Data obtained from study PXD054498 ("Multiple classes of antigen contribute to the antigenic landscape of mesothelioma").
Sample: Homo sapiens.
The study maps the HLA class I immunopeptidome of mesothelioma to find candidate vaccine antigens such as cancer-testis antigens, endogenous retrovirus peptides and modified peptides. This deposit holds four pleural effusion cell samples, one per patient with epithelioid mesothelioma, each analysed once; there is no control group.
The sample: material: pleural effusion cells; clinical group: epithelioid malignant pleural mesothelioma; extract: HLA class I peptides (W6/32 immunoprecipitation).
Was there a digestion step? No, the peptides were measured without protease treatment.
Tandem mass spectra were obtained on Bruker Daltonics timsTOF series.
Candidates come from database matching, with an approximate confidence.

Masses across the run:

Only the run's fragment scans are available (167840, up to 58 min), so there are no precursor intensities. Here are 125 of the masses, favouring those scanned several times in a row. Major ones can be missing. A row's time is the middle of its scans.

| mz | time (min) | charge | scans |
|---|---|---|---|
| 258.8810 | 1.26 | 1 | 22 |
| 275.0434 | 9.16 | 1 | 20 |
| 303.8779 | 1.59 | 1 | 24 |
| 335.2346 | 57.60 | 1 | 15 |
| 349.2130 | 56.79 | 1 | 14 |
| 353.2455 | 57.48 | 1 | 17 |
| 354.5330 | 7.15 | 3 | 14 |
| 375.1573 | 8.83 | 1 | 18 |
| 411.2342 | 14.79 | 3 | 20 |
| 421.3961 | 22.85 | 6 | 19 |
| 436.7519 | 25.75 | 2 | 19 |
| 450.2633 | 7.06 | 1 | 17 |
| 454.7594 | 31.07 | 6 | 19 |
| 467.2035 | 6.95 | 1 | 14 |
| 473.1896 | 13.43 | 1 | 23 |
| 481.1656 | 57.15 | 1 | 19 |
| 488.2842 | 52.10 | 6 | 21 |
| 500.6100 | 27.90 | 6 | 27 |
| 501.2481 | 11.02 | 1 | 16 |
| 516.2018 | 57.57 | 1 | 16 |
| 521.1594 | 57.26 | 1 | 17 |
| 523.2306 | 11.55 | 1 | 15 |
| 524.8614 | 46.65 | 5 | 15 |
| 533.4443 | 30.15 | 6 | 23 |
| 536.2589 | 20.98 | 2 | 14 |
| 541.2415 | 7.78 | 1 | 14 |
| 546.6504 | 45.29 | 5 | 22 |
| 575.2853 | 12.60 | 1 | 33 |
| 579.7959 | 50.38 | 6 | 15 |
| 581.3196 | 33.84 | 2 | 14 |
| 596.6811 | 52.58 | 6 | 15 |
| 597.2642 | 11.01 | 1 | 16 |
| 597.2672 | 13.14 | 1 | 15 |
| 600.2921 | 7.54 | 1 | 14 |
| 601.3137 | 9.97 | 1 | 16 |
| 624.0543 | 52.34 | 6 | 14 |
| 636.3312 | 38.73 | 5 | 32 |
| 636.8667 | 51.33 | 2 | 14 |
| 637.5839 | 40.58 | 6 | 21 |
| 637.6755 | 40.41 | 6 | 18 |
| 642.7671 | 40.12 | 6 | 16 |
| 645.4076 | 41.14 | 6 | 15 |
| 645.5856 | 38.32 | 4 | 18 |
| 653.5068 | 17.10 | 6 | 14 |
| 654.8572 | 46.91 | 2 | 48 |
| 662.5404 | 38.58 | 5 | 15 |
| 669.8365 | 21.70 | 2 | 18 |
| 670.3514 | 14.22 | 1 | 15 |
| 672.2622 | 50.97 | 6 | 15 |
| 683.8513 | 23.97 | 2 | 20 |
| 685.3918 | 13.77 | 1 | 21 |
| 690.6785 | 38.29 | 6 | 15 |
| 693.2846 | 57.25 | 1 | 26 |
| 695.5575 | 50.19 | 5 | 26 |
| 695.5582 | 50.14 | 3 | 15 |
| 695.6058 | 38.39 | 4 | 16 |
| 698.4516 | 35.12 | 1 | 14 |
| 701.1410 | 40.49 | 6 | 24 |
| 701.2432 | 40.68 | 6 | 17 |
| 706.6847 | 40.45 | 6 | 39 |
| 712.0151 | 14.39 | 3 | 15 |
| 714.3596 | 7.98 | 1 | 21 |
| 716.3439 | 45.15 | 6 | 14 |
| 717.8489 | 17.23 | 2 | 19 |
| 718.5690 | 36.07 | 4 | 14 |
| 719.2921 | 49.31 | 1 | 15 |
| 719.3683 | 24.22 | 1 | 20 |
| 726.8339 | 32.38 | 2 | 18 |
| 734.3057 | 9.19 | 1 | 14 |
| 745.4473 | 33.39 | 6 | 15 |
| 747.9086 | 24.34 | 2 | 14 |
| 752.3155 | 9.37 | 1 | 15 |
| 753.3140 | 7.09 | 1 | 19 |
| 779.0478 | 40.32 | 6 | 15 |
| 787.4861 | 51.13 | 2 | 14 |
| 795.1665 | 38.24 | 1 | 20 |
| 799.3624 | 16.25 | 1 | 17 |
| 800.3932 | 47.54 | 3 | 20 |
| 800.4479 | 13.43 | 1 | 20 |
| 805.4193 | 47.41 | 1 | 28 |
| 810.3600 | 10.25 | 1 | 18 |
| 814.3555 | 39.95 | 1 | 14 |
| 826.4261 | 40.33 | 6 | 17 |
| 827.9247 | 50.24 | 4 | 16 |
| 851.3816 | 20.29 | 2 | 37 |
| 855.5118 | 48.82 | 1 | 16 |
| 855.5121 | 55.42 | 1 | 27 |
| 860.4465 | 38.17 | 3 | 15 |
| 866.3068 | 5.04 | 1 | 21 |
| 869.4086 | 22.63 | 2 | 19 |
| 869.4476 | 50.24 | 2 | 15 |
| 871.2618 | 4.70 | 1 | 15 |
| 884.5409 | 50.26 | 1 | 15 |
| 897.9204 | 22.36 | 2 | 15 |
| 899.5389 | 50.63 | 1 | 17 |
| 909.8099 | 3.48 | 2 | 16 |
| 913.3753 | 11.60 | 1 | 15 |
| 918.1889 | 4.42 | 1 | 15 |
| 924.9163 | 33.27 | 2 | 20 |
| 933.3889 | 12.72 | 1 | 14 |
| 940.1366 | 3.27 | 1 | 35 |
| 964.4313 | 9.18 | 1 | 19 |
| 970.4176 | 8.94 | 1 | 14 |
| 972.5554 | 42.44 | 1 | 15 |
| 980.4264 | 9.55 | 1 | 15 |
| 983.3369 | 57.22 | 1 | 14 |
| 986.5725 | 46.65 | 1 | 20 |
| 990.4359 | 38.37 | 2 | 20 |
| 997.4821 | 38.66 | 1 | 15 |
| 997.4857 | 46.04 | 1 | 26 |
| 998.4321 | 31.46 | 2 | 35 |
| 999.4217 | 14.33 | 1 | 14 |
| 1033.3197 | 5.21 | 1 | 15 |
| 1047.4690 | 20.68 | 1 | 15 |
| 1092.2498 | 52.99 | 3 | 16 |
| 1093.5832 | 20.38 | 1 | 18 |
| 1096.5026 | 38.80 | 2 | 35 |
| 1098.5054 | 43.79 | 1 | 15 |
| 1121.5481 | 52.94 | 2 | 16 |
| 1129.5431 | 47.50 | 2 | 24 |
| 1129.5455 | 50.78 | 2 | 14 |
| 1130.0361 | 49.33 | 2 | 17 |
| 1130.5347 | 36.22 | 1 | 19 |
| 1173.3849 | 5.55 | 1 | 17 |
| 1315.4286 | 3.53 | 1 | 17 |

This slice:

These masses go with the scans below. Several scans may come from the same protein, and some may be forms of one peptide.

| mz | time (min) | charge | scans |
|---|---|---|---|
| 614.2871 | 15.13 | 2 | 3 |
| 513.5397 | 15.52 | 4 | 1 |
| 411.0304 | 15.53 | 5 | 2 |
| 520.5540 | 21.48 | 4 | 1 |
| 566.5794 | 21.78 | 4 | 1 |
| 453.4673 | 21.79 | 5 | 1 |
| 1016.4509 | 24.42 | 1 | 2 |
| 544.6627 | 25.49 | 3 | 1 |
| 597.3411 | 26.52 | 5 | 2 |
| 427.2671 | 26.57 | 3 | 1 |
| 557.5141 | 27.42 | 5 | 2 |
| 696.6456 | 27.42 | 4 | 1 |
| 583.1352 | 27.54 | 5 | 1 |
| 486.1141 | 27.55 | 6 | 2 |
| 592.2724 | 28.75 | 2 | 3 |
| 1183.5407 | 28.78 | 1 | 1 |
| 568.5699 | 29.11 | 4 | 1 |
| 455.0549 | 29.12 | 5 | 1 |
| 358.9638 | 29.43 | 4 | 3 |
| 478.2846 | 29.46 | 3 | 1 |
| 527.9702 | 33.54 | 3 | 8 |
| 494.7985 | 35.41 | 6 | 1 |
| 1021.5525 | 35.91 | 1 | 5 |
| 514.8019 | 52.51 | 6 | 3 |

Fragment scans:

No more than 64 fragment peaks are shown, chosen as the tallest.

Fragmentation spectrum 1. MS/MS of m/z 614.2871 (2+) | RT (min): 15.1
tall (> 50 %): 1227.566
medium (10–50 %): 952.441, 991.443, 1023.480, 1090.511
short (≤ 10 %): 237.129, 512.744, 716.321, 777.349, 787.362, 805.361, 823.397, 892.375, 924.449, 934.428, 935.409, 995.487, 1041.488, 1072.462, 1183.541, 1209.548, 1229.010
Peak annotations: 777.349 y6, 892.375 y7 +D, 991.443 y8 +V, 1090.511 y9 +V, 823.397 b7, 952.441 b8 +E, 1023.480 b9 +A, 934.428 b8-H2O, 935.409 b8-NH3, 924.449 a8, 995.487 a9, 1227.566 precursor
Candidates, best first:
- HVVDRDTEAW (prob. 0.99)

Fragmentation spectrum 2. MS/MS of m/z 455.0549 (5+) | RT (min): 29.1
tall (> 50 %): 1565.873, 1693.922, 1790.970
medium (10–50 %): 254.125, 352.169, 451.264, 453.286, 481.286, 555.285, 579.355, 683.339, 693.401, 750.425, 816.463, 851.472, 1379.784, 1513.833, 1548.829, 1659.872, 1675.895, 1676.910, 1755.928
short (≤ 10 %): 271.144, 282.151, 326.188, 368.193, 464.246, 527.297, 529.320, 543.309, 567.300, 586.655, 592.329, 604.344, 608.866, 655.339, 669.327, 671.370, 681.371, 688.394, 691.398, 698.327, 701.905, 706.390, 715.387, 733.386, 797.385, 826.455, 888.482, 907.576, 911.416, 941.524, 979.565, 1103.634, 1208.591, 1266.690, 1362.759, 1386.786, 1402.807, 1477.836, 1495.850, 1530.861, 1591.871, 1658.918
Peak annotations: 451.264 y3 +IRY, 579.355 y4 +K, 693.401 y5 +N, 750.425 y6 +G, 851.472 y7 +T, 979.565 y8 +K, 1266.690 y10 +RM, 1379.784 y11 +I, 1565.873 y12 +W, 1693.922 y13 +Q, 1790.970 y14 +P, 271.144 b2 +NR, 368.193 b3 +P, 481.286 b4 +I, 706.390 b6 +PQ, 733.386 y6-NH3, 1362.759 y11-NH3, 1548.829 y12-NH3, 1676.910 y13-NH3, 254.125 b2-NH3, 464.246 b4-NH3, 688.394 b6-H2O, 1402.807 b11-H2O, 701.905 b11-H2O(2+), 1675.895 b14-NH3, 453.286 a4, 529.320 int IRMK, 681.371 int PQWIR
Candidates, best first:
- NRPIPQWIRMKTGNKIRY (prob. 0.99)

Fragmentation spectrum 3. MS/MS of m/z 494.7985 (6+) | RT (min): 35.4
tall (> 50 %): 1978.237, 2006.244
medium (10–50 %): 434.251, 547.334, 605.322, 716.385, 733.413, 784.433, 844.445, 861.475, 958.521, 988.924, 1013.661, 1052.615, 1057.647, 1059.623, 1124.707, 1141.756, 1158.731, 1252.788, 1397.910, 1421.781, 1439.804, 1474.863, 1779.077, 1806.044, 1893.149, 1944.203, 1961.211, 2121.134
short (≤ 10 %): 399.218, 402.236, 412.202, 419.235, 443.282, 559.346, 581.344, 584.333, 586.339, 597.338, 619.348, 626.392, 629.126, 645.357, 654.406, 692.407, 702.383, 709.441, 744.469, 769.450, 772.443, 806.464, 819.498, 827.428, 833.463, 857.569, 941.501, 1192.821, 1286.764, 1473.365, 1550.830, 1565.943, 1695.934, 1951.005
Peak annotations: 434.251 y3 +RMK, 547.334 y4 +I, 733.413 y5 +W, 861.475 y6 +Q, 958.521 y7 +P, 443.282 b7(2+), 1013.661 b8 +K, 1141.756 b9 +K, 1397.910 b11 +QK, 1893.149 b15, 2006.244 b16 +I, 716.385 y5-NH3, 844.445 y6-NH3, 941.501 y7-NH3, 1421.781 y11-NH3, 1252.788 b10-NH3, 1779.077 b14-NH3, 1978.237 a16, 584.333 int QWIR
Candidates, best first:
- RIKRFLAKKQKQNRPIPQWIRMK (prob. 0.90)

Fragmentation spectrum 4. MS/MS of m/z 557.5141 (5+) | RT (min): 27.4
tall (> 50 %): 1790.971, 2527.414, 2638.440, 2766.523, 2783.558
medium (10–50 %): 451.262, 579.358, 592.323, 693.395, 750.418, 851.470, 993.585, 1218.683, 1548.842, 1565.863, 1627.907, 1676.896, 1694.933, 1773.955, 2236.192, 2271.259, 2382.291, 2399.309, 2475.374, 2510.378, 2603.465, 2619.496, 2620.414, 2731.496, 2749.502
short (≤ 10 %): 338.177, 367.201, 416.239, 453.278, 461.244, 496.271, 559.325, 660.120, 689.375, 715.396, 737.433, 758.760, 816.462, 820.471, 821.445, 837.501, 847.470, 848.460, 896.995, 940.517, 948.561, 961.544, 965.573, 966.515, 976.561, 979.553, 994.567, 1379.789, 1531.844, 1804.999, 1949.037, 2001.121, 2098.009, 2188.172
Against scan 2, the neutral mass is about 512.30 Da heavier. The peaks in common include scan 2's y4, y5, y6, y7, y8, y11, y12 and y14. Moved by the same mass: scan 2's b4 to 993.585 (b8 here), b6 to 1218.683 (b10 here).
Peak annotations: 338.177 y2 +RY, 451.262 y3 +I, 579.358 y4 +K, 693.395 y5 +N, 750.418 y6 +G, 851.470 y7 +T, 979.553 y8 +K, 1379.789 y11 +IRM, 1565.863 y12 +W, 847.470 y13(2+) +Q, 1790.971 y14 +P, 2001.121 y16 +PI, 2271.259 y18 +NR, 2399.309 y19 +Q, 2527.414 y20 +K, 993.585 b8, 1218.683 b10 +PQ, 837.501 b13(2+) +WIR, 1804.999 b14 +M, 367.201 y6-NH3(2+), 961.544 y8-H2O, 1548.842 y12-NH3, 1676.896 y13-NH3, 1773.955 y14-NH3, 2382.291 y19-NH3, 2510.378 y20-NH3, 2638.440 y21-NH3, 976.561 b8-NH3, 2188.172 b18-NH3, 2783.558 precursor, 416.239 int RMK
Candidates, best first:
- KQKQNRPIPQWIRMKTGNKIRY (prob. 0.99)

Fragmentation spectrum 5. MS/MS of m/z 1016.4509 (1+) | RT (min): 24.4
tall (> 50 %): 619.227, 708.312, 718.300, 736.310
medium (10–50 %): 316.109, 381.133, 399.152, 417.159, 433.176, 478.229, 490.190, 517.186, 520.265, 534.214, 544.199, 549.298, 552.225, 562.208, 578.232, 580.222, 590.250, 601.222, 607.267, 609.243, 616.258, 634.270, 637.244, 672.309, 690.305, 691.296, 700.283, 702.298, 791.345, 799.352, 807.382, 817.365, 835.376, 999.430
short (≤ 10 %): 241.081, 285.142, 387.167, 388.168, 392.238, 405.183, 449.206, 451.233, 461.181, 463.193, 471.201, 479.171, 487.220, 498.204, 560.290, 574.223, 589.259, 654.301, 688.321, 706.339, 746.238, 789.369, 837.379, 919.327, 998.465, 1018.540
Peak annotations: 316.109 b3 +EEG, 417.159 b4 +T, 580.222 b5 +Y, 637.244 b6 +G, 736.310 b7 +V, 835.376 b8 +V, 399.152 b4-H2O, 562.208 b5-H2O, 619.227 b6-H2O, 718.300 b7-H2O, 817.365 b8-H2O, 552.225 a5, 609.243 a6, 708.312 a7, 807.382 a8, 999.430 precursor-NH3
Candidates, best first:
- EEGTYGVVY (prob. 0.99)

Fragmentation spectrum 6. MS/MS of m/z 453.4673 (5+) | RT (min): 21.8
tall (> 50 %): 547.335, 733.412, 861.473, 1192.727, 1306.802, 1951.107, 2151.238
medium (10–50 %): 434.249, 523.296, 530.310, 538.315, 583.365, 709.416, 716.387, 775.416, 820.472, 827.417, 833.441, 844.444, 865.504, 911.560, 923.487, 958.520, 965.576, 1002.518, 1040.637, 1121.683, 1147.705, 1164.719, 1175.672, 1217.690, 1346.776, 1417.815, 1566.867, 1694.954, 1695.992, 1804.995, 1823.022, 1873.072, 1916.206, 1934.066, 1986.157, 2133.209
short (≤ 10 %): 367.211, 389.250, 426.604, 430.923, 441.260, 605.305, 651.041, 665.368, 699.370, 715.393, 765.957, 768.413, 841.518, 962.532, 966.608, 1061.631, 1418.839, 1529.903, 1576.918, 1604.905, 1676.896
Against scan 3, this peptide measures about 700.45 Da lighter. Shared peaks include scan 3's y3, y4, y5, y6 and y7. Shifted by that mass: scan 3's b15 to 1192.727 (b10 here).
Peak annotations: 434.249 y3 +RMK, 547.335 y4 +I, 733.412 y5 +W, 367.211 y5(2+), 861.473 y6 +Q, 958.520 y7 +P, 1566.867 y12, 1694.954 y13 +K, 1823.022 y14 +Q, 1951.107 y15 +K, 651.041 y15(3+), 1192.727 b10, 765.957 b13(2+) +IPQ, 1986.157 b16 +WIR, 530.310 y4-NH3, 716.387 y5-NH3, 844.444 y6-NH3, 775.416 y12-NH3(2+), 1934.066 y15-NH3, 2133.209 y17-NH3, 1175.672 b10-NH3, 1164.719 a10
Candidates, best first:
- LAKKQKQNRPIPQWIRMK (prob. 0.99)

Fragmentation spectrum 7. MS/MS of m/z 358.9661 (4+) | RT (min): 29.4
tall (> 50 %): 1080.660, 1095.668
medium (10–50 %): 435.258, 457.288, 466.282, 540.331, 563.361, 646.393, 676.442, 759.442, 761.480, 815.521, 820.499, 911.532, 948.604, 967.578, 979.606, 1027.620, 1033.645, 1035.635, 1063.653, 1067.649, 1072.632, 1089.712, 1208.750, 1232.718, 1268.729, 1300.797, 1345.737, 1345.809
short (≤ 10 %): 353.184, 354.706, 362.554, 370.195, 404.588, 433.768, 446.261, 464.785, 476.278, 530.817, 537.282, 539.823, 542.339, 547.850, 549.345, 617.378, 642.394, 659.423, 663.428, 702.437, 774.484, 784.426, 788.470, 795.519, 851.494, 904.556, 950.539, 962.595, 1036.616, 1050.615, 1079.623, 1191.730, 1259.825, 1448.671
Peak annotations: 563.361 y4, 676.442 y5 +I, 979.606 y7 +FR, 1080.660 y8 +T, 1208.750 y9 +K, 1345.809 y10 +H, 353.184 b3 +SHK, 659.423 y5-NH3, 815.521 y6-NH3, 962.595 y7-NH3, 1191.730 y9-NH3, 370.195 b6-H2O(2+), 354.706 precursor-NH3(4+)
Candidates, best first:
- SHKTFRIKRFL (prob. 0.99)

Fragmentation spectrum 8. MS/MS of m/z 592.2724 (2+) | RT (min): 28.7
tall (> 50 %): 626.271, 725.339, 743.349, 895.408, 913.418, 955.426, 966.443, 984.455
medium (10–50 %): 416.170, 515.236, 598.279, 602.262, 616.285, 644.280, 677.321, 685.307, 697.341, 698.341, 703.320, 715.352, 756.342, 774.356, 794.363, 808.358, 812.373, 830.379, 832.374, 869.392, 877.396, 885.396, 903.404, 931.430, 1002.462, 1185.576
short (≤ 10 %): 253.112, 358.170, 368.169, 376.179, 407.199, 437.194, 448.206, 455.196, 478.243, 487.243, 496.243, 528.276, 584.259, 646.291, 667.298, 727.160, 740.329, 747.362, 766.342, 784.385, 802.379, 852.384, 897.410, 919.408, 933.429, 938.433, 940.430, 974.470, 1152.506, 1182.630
Peak annotations: 677.321 y6, 808.358 y7 +M, 955.426 y8 +F, 376.179 b3 +EVF, 644.280 b5 +MH, 743.349 b6 +V, 830.379 b7 +S, 931.430 b8 +T, 1002.462 b9 +A, 358.170 b3-H2O, 626.271 b5-H2O, 725.339 b6-H2O, 812.373 b7-H2O, 913.418 b8-H2O, 984.455 b9-H2O, 616.285 a5, 715.352 a6, 802.379 a7, 974.470 a9, 368.169 int MHV, 416.170 int FMH, 455.196 int MHVS, 515.236 int VFMH
Candidates, best first:
- EVFMHVSTAY (prob. 0.99)

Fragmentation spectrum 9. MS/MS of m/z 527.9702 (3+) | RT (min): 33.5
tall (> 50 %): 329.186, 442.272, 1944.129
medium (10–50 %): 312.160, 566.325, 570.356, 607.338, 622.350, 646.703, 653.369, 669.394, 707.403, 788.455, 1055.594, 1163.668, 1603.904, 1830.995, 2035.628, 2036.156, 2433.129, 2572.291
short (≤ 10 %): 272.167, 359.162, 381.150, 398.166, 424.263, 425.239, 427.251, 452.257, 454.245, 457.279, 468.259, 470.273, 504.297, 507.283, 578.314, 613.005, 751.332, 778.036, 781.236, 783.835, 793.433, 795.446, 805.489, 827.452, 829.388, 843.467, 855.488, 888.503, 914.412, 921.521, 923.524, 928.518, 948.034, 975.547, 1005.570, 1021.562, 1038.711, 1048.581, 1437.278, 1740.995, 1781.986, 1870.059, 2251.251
Peak annotations: none made
Candidates, best first: unassigned

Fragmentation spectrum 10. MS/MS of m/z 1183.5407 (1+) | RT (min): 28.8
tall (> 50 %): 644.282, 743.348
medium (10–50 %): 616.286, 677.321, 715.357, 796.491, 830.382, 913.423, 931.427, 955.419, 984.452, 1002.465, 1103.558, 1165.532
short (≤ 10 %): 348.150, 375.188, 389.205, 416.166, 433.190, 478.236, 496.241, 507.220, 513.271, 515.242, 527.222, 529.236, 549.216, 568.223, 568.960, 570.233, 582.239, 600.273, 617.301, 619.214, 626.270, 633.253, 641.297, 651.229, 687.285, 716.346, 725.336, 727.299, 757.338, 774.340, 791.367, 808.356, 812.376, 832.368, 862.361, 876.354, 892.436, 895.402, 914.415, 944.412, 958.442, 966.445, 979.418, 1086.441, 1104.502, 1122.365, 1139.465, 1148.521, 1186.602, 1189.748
The same neutral mass as scan 8, in a different charge state and at about the same time. Shared peaks include scan 8's b5, b6, b7, b8, b9, y6, y7 and y8.
Peak annotations: 677.321 y6, 808.356 y7 +M, 955.419 y8 +F, 507.220 b4, 644.282 b5 +H, 743.348 b6 +V, 830.382 b7 +S, 931.427 b8 +T, 1002.465 b9 +A, 626.270 b5-H2O, 725.336 b6-H2O, 812.376 b7-H2O, 913.423 b8-H2O, 984.452 b9-H2O, 616.286 a5, 715.357 a6, 1165.532 precursor-H2O, 416.166 int FMH, 515.242 int VFMH, 914.415 b8-H2O isotope
Candidates, best first:
- EVFMHVSTAY (prob. 0.99)

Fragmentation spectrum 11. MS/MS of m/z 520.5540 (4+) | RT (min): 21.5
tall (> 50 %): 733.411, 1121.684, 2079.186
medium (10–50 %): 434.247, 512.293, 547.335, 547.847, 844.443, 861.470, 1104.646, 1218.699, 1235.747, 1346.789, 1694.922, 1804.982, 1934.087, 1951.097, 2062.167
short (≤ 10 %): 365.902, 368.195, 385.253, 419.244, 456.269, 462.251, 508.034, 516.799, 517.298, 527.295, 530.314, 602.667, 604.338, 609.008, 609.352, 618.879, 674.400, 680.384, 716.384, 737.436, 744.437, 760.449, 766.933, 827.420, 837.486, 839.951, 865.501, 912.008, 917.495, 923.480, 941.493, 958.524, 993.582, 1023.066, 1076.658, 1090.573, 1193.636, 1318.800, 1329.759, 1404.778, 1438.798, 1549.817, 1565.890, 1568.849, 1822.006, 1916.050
Relative to scan 6, the neutral mass is about 184.11 Da lighter. The peaks in common include that scan's y3, y4, y5, y6, y7, y13 and y15.
Peak annotations: 434.247 y3 +RMK, 547.335 y4 +I, 733.411 y5 +W, 861.470 y6 +Q, 958.524 y7 +P, 1438.798 y11, 1694.922 y13 +KQ, 912.008 y14(2+) +Q, 1951.097 y15 +K, 385.253 b3 +KKQ, 456.269 b7(2+), 1121.684 b9 +PI, 1346.789 b11 +PQ, 766.933 b12(2+) +W, 530.314 y4-NH3, 716.384 y5-NH3, 844.443 y6-NH3, 941.493 y7-NH3, 1549.817 y12-NH3, 1934.087 y15-NH3, 737.436 b6-H2O, 1104.646 b9-NH3, 1329.759 b11-NH3, 1916.050 b15-NH3, 1318.800 a11, 2079.186 precursor, 368.195 int NRP, 527.295 int KQNR
Candidates, best first:
- KKQKQNRPIPQWIRMK (prob. 0.99)

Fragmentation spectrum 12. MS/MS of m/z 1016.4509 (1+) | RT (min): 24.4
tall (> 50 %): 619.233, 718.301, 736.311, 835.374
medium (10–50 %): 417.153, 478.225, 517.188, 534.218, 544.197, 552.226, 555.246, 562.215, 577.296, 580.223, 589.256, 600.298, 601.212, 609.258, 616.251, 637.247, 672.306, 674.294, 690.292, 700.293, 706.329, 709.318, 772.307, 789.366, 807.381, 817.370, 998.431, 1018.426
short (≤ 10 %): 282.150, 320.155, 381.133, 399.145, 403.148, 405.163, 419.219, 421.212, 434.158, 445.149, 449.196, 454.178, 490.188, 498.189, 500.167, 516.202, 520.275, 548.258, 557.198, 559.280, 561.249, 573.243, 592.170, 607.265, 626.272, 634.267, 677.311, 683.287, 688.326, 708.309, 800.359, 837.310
The same precursor as scan 5 and at about the same time. Recurring here: scan 5's b4, b5, b6, b7 and b8.
Peak annotations: 600.298 y5, 417.153 b4, 580.223 b5 +Y, 637.247 b6 +G, 736.311 b7 +V, 835.374 b8 +V, 399.145 b4-H2O, 562.215 b5-H2O, 619.233 b6-H2O, 718.301 b7-H2O, 817.370 b8-H2O, 552.226 a5, 708.309 a7, 807.381 a8, 998.431 precursor-H2O, 320.155 int YGV, 421.212 int TYGV
Candidates, best first:
- EEGTYGVVY (prob. 0.99)

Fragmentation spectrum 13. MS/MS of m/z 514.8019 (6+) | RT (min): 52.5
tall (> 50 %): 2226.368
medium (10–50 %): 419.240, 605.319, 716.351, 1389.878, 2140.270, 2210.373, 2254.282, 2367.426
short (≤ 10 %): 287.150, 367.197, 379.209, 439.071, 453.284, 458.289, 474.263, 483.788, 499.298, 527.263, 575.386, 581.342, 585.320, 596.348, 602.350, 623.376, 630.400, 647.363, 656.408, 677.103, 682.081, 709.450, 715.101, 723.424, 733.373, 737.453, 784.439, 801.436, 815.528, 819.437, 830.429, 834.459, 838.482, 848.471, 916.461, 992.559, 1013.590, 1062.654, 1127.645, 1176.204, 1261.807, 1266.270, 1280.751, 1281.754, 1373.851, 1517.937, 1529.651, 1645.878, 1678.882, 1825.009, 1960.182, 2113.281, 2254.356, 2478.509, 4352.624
Peak annotations: 419.240 y3 +IRM, 605.319 y4 +W, 733.373 y5 +Q, 367.197 y5(2+), 830.429 y6 +P, 1062.654 b8, 1389.878 b11 +AKK, 1517.937 b12 +Q, 682.081 b16(3+), 2254.356 b18 +PI, 1176.204 b19(2+) +P, 716.351 y5-NH3, 2226.368 a18
Candidates, best first:
- TFRIKRFLAKKQKQNRPIPQWIRM (prob. 0.90)

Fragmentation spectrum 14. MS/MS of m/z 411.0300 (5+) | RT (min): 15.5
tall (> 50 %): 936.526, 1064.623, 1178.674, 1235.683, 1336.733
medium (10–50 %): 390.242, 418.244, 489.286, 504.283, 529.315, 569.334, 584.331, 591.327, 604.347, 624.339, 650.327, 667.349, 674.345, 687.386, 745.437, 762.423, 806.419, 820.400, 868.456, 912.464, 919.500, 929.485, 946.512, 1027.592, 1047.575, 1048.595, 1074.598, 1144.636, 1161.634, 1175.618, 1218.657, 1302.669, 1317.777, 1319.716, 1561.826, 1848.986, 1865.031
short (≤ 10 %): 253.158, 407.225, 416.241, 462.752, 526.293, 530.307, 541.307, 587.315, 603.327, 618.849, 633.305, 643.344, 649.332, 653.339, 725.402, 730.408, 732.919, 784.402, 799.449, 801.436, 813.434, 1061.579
Peak annotations: 390.242 y3 +SKR, 504.283 y4 +N, 667.349 y5 +Y, 936.526 y7 +IR, 1064.623 y8 +K, 1178.674 y9 +N, 1235.683 y10 +G, 1336.733 y11 +T, 732.919 y12(2+) +K, 1865.031 y15 +IRM, 587.315 b4, 649.332 y5-H2O, 650.327 y5-NH3, 806.419 y6-NH3, 919.500 y7-NH3, 1161.634 y9-NH3, 1218.657 y10-NH3, 1319.716 y11-NH3, 416.241 int RMK, 529.315 int IRMK
Candidates, best first:
- WIRMKTGNKIRYNSKR (prob. 0.99)

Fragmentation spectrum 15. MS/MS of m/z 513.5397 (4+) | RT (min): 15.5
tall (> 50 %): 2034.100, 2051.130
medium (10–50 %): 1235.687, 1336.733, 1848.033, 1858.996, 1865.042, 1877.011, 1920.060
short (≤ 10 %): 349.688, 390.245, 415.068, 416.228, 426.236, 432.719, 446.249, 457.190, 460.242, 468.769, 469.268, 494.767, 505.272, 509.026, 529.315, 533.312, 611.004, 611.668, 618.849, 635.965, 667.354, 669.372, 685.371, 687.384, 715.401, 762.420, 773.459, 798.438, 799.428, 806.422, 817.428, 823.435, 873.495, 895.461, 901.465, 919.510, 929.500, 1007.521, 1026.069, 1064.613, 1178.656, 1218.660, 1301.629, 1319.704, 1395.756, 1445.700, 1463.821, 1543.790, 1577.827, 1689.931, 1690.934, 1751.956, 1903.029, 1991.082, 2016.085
The same neutral mass as scan 14, in a different charge state and at about the same time. The peaks in common include scan 14's y3, y5, y8, y9, y10, y11 and y15.
Peak annotations: 390.245 y3 +SKR, 667.354 y5 +YN, 823.435 y6 +R, 468.769 y7(2+) +I, 1064.613 y8 +K, 1178.656 y9 +N, 1235.687 y10 +G, 1336.733 y11 +T, 446.249 y11(3+), 798.438 y13(2+) +MK, 1751.956 y14 +R, 1865.042 y15 +I, 715.401 b5, 1877.011 b15, 806.422 y6-NH3, 919.510 y7-NH3, 1218.660 y10-NH3, 1319.704 y11-NH3, 1577.827 y13-H2O, 1848.033 y15-NH3, 349.688 b5-NH3(2+), 799.428 b6-NH3, 1858.996 b15-H2O, 509.026 precursor-H2O(4+), 1026.069 precursor(2+), 2051.130 precursor, 529.315 int IRMK
Candidates, best first:
- WIRMKTGNKIRYNSKR (prob. 0.99)

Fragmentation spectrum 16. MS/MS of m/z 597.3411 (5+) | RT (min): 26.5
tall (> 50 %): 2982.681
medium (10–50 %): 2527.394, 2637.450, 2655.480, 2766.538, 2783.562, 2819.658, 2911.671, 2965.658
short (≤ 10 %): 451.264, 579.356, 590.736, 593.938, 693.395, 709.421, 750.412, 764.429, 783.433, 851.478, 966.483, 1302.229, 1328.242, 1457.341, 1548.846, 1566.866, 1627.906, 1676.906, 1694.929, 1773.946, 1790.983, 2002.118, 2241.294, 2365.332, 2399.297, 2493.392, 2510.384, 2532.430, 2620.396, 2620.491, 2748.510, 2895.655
Compared with scan 4, the neutral mass is about 199.14 Da heavier. Shared peaks include scan 4's y3, y4, y5, y6, y7, y14, y19 and y20.
Peak annotations: 451.264 y3 +IRY, 579.356 y4 +K, 693.395 y5 +N, 750.412 y6 +G, 851.478 y7 +T, 783.433 y12(2+), 1790.983 y14 +PQ, 2399.297 y19, 2527.394 y20 +K, 2655.480 y21 +Q, 1328.242 y21(2+), 2783.562 y22 +K, 2911.671 y23 +K, 709.421 b12(2+), 2532.430 b21, 1548.846 y12-NH3, 1676.906 y13-NH3, 1773.946 y14-NH3, 2510.384 y20-NH3, 2637.450 y21-H2O, 2766.538 y22-NH3, 593.938 precursor-NH3(5+), 2982.681 precursor
Candidates, best first:
- AKKQKQNRPIPQWIRMKTGNKIRY (prob. 0.99)

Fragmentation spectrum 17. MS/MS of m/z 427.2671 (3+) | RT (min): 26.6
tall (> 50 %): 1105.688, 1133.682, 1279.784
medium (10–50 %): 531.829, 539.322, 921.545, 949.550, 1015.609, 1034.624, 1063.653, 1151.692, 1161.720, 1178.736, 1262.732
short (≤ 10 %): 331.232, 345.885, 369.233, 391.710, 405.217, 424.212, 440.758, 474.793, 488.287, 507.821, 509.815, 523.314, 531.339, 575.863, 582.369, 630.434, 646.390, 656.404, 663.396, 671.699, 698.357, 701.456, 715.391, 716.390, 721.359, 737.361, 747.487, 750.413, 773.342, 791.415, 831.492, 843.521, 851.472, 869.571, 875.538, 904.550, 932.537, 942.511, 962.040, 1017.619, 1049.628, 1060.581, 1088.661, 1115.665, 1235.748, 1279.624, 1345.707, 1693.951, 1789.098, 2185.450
Peak annotations: 331.232 y3 +LAK, 875.538 y7, 1178.736 y9 +FR, 405.217 b3 +TFR, 646.390 b5 +IK, 949.550 b7 +RF, 531.829 b8(2+) +L, 1133.682 b9 +A, 507.821 y8-NH3(2+), 1161.720 y9-NH3, 932.537 b7-NH3, 523.314 b8-NH3(2+), 1115.665 b9-H2O, 1105.688 a9, 1279.784 precursor, 488.287 int RFLA
Candidates, best first:
- TFRIKRFLAK (prob. 0.80)
- anything else (prob. 0.20)

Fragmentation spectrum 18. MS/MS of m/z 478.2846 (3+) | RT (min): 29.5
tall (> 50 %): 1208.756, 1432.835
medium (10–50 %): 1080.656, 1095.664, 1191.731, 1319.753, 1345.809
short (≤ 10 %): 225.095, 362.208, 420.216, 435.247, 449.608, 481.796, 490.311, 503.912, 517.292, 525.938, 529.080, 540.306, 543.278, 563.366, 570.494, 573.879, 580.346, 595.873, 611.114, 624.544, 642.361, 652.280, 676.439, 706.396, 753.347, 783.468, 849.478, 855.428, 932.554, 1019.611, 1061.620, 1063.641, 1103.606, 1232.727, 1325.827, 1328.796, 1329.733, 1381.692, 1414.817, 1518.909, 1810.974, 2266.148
The same neutral mass as scan 7, in a different charge state and at about the same time. The peaks in common include that scan's y4, y5, y8, y9 and y10.
Peak annotations: 563.366 y4, 676.439 y5 +I, 490.311 y7(2+) +FR, 1080.656 y8 +T, 1208.756 y9 +K, 1345.809 y10 +H, 225.095 b2 +SH, 481.796 y7-NH3(2+), 1063.641 y8-NH3, 1191.731 y9-NH3, 595.873 y9-H2O(2+), 1328.796 y10-NH3, 642.361 b10-H2O(2+), 1432.835 precursor
Candidates, best first:
- SHKTFRIKRFL (prob. 0.99)

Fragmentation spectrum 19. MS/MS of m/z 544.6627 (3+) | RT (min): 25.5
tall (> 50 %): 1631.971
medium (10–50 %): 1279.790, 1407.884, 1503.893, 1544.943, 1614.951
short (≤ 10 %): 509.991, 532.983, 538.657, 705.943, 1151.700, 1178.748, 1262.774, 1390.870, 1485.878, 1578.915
Relative to scan 7, this peptide measures about 199.13 Da heavier. Shifted by that mass: scan 7's y7 to 1178.748 (y9 here), y8 to 1279.790 (y10 here), y9 to 1407.884 (y11 here), y10 to 1544.943 (y12 here).
Peak annotations: 1178.748 y9, 1279.790 y10 +T, 1407.884 y11 +K, 1544.943 y12 +H, 1485.878 b12, 1262.774 y10-NH3, 1390.870 y11-NH3, 538.657 precursor-H2O(3+), 1631.971 precursor
Candidates, best first:
- SHKTFRIKRFLAK (prob. 0.90)

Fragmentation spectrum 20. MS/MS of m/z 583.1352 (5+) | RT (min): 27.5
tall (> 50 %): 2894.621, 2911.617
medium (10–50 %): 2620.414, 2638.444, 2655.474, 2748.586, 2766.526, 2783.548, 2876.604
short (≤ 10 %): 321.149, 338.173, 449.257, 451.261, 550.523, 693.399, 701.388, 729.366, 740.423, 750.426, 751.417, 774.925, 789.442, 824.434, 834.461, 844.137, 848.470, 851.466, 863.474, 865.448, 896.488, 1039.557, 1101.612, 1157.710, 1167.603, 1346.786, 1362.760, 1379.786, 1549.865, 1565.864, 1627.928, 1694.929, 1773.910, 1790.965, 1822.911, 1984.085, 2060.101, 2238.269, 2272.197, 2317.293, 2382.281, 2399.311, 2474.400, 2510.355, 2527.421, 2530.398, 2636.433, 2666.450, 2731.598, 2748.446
Relative to scan 16, the neutral mass is about 71.03 Da lighter. Recurring here: that scan's y5, y6, y7, y14, y19, y20, y21 and y22.
Peak annotations: 338.173 y2 +RY, 451.261 y3 +I, 693.399 y5 +NK, 750.426 y6 +G, 851.466 y7 +T, 1379.786 y11, 1565.864 y12 +W, 1790.965 y14 +PQ, 2399.311 y19, 2527.421 y20 +K, 2655.474 y21 +Q, 2783.548 y22 +K, 1346.786 b11, 740.423 b18(3+), 321.149 y2-NH3, 1362.760 y11-NH3, 774.925 y12-NH3(2+), 1984.085 y16-NH3, 2382.281 y19-NH3, 2510.355 y20-NH3, 2638.444 y21-NH3, 2766.526 y22-NH3, 1627.928 b13-H2O, 1101.612 b18-NH3(2+), 2911.617 precursor
Candidates, best first:
- KKQKQNRPIPQWIRMKTGNKIRY (prob. 0.99)

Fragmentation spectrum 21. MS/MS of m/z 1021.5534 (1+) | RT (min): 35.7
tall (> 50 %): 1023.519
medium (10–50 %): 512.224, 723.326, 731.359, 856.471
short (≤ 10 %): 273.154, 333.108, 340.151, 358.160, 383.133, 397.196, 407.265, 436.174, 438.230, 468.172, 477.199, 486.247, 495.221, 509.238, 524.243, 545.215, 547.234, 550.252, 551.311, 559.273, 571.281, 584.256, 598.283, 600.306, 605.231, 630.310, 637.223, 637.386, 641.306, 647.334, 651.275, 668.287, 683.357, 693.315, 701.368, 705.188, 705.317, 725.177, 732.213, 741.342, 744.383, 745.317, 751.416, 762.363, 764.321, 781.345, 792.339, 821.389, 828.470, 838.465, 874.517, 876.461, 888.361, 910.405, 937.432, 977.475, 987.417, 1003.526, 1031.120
Peak annotations: 407.265 y3 +KLF, 551.311 y5 +SG, 358.160 b3 +EEV, 856.471 b8, 874.517 y8-H2O, 838.465 b8-H2O, 1003.526 precursor-H2O
Candidates, best first:
- EEVLSGKLF (prob. 0.90)

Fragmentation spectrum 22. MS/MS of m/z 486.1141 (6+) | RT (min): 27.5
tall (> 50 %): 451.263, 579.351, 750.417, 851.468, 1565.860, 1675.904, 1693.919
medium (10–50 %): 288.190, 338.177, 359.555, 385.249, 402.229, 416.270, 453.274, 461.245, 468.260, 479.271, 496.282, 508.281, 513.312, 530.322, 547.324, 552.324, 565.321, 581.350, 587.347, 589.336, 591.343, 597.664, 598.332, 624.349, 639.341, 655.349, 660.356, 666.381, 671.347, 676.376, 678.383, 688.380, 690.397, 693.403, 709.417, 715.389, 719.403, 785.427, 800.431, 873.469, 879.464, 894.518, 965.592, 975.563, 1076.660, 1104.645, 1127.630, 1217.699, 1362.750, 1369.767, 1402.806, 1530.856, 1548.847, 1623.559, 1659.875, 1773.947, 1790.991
Same neutral mass as scan 20, in a different charge state and at about the same time. Shared peaks include that scan's y2, y3, y5, y6, y7, y12 and y14.
Peak annotations: 338.177 y2 +RY, 451.263 y3 +I, 579.351 y4 +K, 693.403 y5 +N, 750.417 y6 +G, 851.468 y7 +T, 690.397 y11(2+), 1565.860 y12 +W, 1693.919 y13 +Q, 565.321 y13(3+), 1790.991 y14 +P, 597.664 y14(3+), 800.431 y19(3+), 385.249 b3 +KKQ, 676.376 y5-NH3, 1362.750 y11-NH3, 1548.847 y12-NH3, 1675.904 y13-H2O, 1773.947 y14-NH3, 1127.630 y18-NH3(2+), 894.518 b7-NH3, 496.282 b8-NH3(2+), 1104.645 b9-NH3, 552.324 b9-H2O(2+), 513.312 int KQKQ
Candidates, best first:
- KKQKQNRPIPQWIRMKTGNKIRY (prob. 0.99)

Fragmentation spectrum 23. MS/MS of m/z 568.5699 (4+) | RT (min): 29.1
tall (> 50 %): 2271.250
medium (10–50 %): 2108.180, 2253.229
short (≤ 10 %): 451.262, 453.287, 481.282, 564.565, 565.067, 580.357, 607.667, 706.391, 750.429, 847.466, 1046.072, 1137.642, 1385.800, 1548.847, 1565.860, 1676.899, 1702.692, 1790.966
The same neutral mass as scan 2, at another charge and at about the same time. Recurring here: scan 2's b4, b6, y3, y12 and y14.
Peak annotations: 451.262 y3 +IRY, 1565.860 y12, 847.466 y13(2+) +Q, 1790.966 y14 +P, 481.282 b4, 706.391 b6 +PQ, 607.667 b15(3+), 1548.847 y12-NH3, 1676.899 y13-NH3, 453.287 a4, 2271.250 precursor
Candidates, best first:
- NRPIPQWIRMKTGNKIRY (prob. 0.90)

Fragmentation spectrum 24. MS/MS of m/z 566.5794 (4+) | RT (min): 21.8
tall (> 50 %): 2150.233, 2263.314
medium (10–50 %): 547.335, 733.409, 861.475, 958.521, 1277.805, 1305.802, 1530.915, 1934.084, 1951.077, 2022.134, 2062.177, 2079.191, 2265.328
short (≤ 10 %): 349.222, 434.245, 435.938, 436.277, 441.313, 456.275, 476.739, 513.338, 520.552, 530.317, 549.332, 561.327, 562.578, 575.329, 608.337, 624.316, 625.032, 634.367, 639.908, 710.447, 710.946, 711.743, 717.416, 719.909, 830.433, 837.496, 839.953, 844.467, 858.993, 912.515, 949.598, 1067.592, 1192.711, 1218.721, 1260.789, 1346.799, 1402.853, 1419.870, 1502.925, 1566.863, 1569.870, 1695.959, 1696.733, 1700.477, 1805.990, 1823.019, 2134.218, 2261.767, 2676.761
The same neutral mass as scan 6, in a different charge state and at about the same time. Shared peaks include that scan's y3, y4, y5, y6, y7, y12, y14 and y15.
Peak annotations: 434.245 y3 +RMK, 547.335 y4 +I, 733.409 y5 +W, 861.475 y6 +Q, 958.521 y7 +P, 719.909 y11(2+), 1566.863 y12 +Q, 1823.019 y14 +QK, 608.337 y14(3+), 1951.077 y15 +K, 2079.191 y16 +K, 520.552 y16(4+), 2150.233 y17 +A, 717.416 y17(3+), 441.313 b4, 1192.711 b10, 1305.802 b11 +I, 435.938 b11(3+), 1402.853 b12 +P, 1530.915 b13 +Q, 858.993 b14(2+) +W, 530.317 y4-NH3, 1805.990 y14-NH3, 1934.084 y15-NH3, 2062.177 y16-NH3, 1277.805 a11, 1502.925 a13, 2263.314 precursor, 456.275 int WIR
Candidates, best first:
- LAKKQKQNRPIPQWIRMK (prob. 0.90)

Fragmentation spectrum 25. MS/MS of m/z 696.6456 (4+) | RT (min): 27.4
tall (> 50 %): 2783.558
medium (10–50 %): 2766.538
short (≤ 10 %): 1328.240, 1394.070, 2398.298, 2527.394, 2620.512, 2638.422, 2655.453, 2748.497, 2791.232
Compared with scan 16, this peptide measures about 199.12 Da lighter. The peaks in common include that scan's y20, y21 and y21(2+).
Peak annotations: 2527.394 y20, 2655.453 y21 +Q, 1328.240 y21(2+), 2638.422 y21-NH3, 2783.558 precursor
Candidates, best first:
- KQKQNRPIPQWIRMKTGNKIRY (prob. 0.60)
- anything else (prob. 0.40)

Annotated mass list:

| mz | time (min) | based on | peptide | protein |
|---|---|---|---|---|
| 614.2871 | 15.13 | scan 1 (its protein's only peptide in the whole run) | HVVDRDTEAW | ENDOV (rests on one peptide) |
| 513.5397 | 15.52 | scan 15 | WIRMKTGNKIRYNSKR | RPL39 (or a close relative) |
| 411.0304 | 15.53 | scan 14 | WIRMKTGNKIRYNSKR | RPL39 (or a close relative) |
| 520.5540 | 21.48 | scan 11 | KKQKQNRPIPQWIRMK | RPL39 (or a close relative) |
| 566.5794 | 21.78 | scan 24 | LAKKQKQNRPIPQWIRMK | RPL39 (or a close relative) |
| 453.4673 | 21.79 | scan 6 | LAKKQKQNRPIPQWIRMK | RPL39 (or a close relative) |
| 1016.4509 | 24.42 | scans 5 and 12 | EEGTYGVVY | CDK11A (or a close relative) |
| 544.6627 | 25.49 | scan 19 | SHKTFRIKRFLAK | RPL39 |
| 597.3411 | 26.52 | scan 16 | AKKQKQNRPIPQWIRMKTGNKIRY | RPL39 (or a close relative) |
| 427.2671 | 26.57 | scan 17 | TFRIKRFLAK (uncertain) | RPL39, if the peptide is right |
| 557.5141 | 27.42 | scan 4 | KQKQNRPIPQWIRMKTGNKIRY | RPL39 (or a close relative) |
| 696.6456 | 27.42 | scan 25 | KQKQNRPIPQWIRMKTGNKIRY (uncertain) | RPL39 (or a close relative), if the peptide is right |
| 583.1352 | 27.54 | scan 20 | KKQKQNRPIPQWIRMKTGNKIRY | RPL39 (or a close relative) |
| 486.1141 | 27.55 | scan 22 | KKQKQNRPIPQWIRMKTGNKIRY | RPL39 (or a close relative) |
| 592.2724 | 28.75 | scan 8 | EVFMHVSTAY | FAR1 |
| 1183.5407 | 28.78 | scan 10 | EVFMHVSTAY | FAR1 |
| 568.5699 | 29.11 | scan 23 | NRPIPQWIRMKTGNKIRY | RPL39 (or a close relative) |
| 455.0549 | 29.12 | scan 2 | NRPIPQWIRMKTGNKIRY | RPL39 (or a close relative) |
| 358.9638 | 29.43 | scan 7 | SHKTFRIKRFL | RPL39 |
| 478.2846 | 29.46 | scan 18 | SHKTFRIKRFL | RPL39 |
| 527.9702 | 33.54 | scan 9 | unknown | - |
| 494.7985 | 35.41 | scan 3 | RIKRFLAKKQKQNRPIPQWIRMK | RPL39 |
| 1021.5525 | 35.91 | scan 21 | EEVLSGKLF | FAR1 |
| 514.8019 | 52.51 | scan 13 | TFRIKRFLAKKQKQNRPIPQWIRM | RPL39 |

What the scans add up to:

- Scans 2, 3, 4, 6, 7, 11, 13, 14, 15, 16, 18, 19, 20, 22, 23 and 24: 11 peptides of Large ribosomal subunit protein eL39 (RPL39, P62891). These scans cover residues 3-41 of its 51 residues. 7 of the peptides could also come from a close relative. Scans 17 and 25 may belong here too.
- Scans 8, 10 and 21: 2 peptides of Fatty acyl-CoA reductase 1 (FAR1, Q8WVX9). These scans cover residues 57-65 and 146-155 of its 515 residues.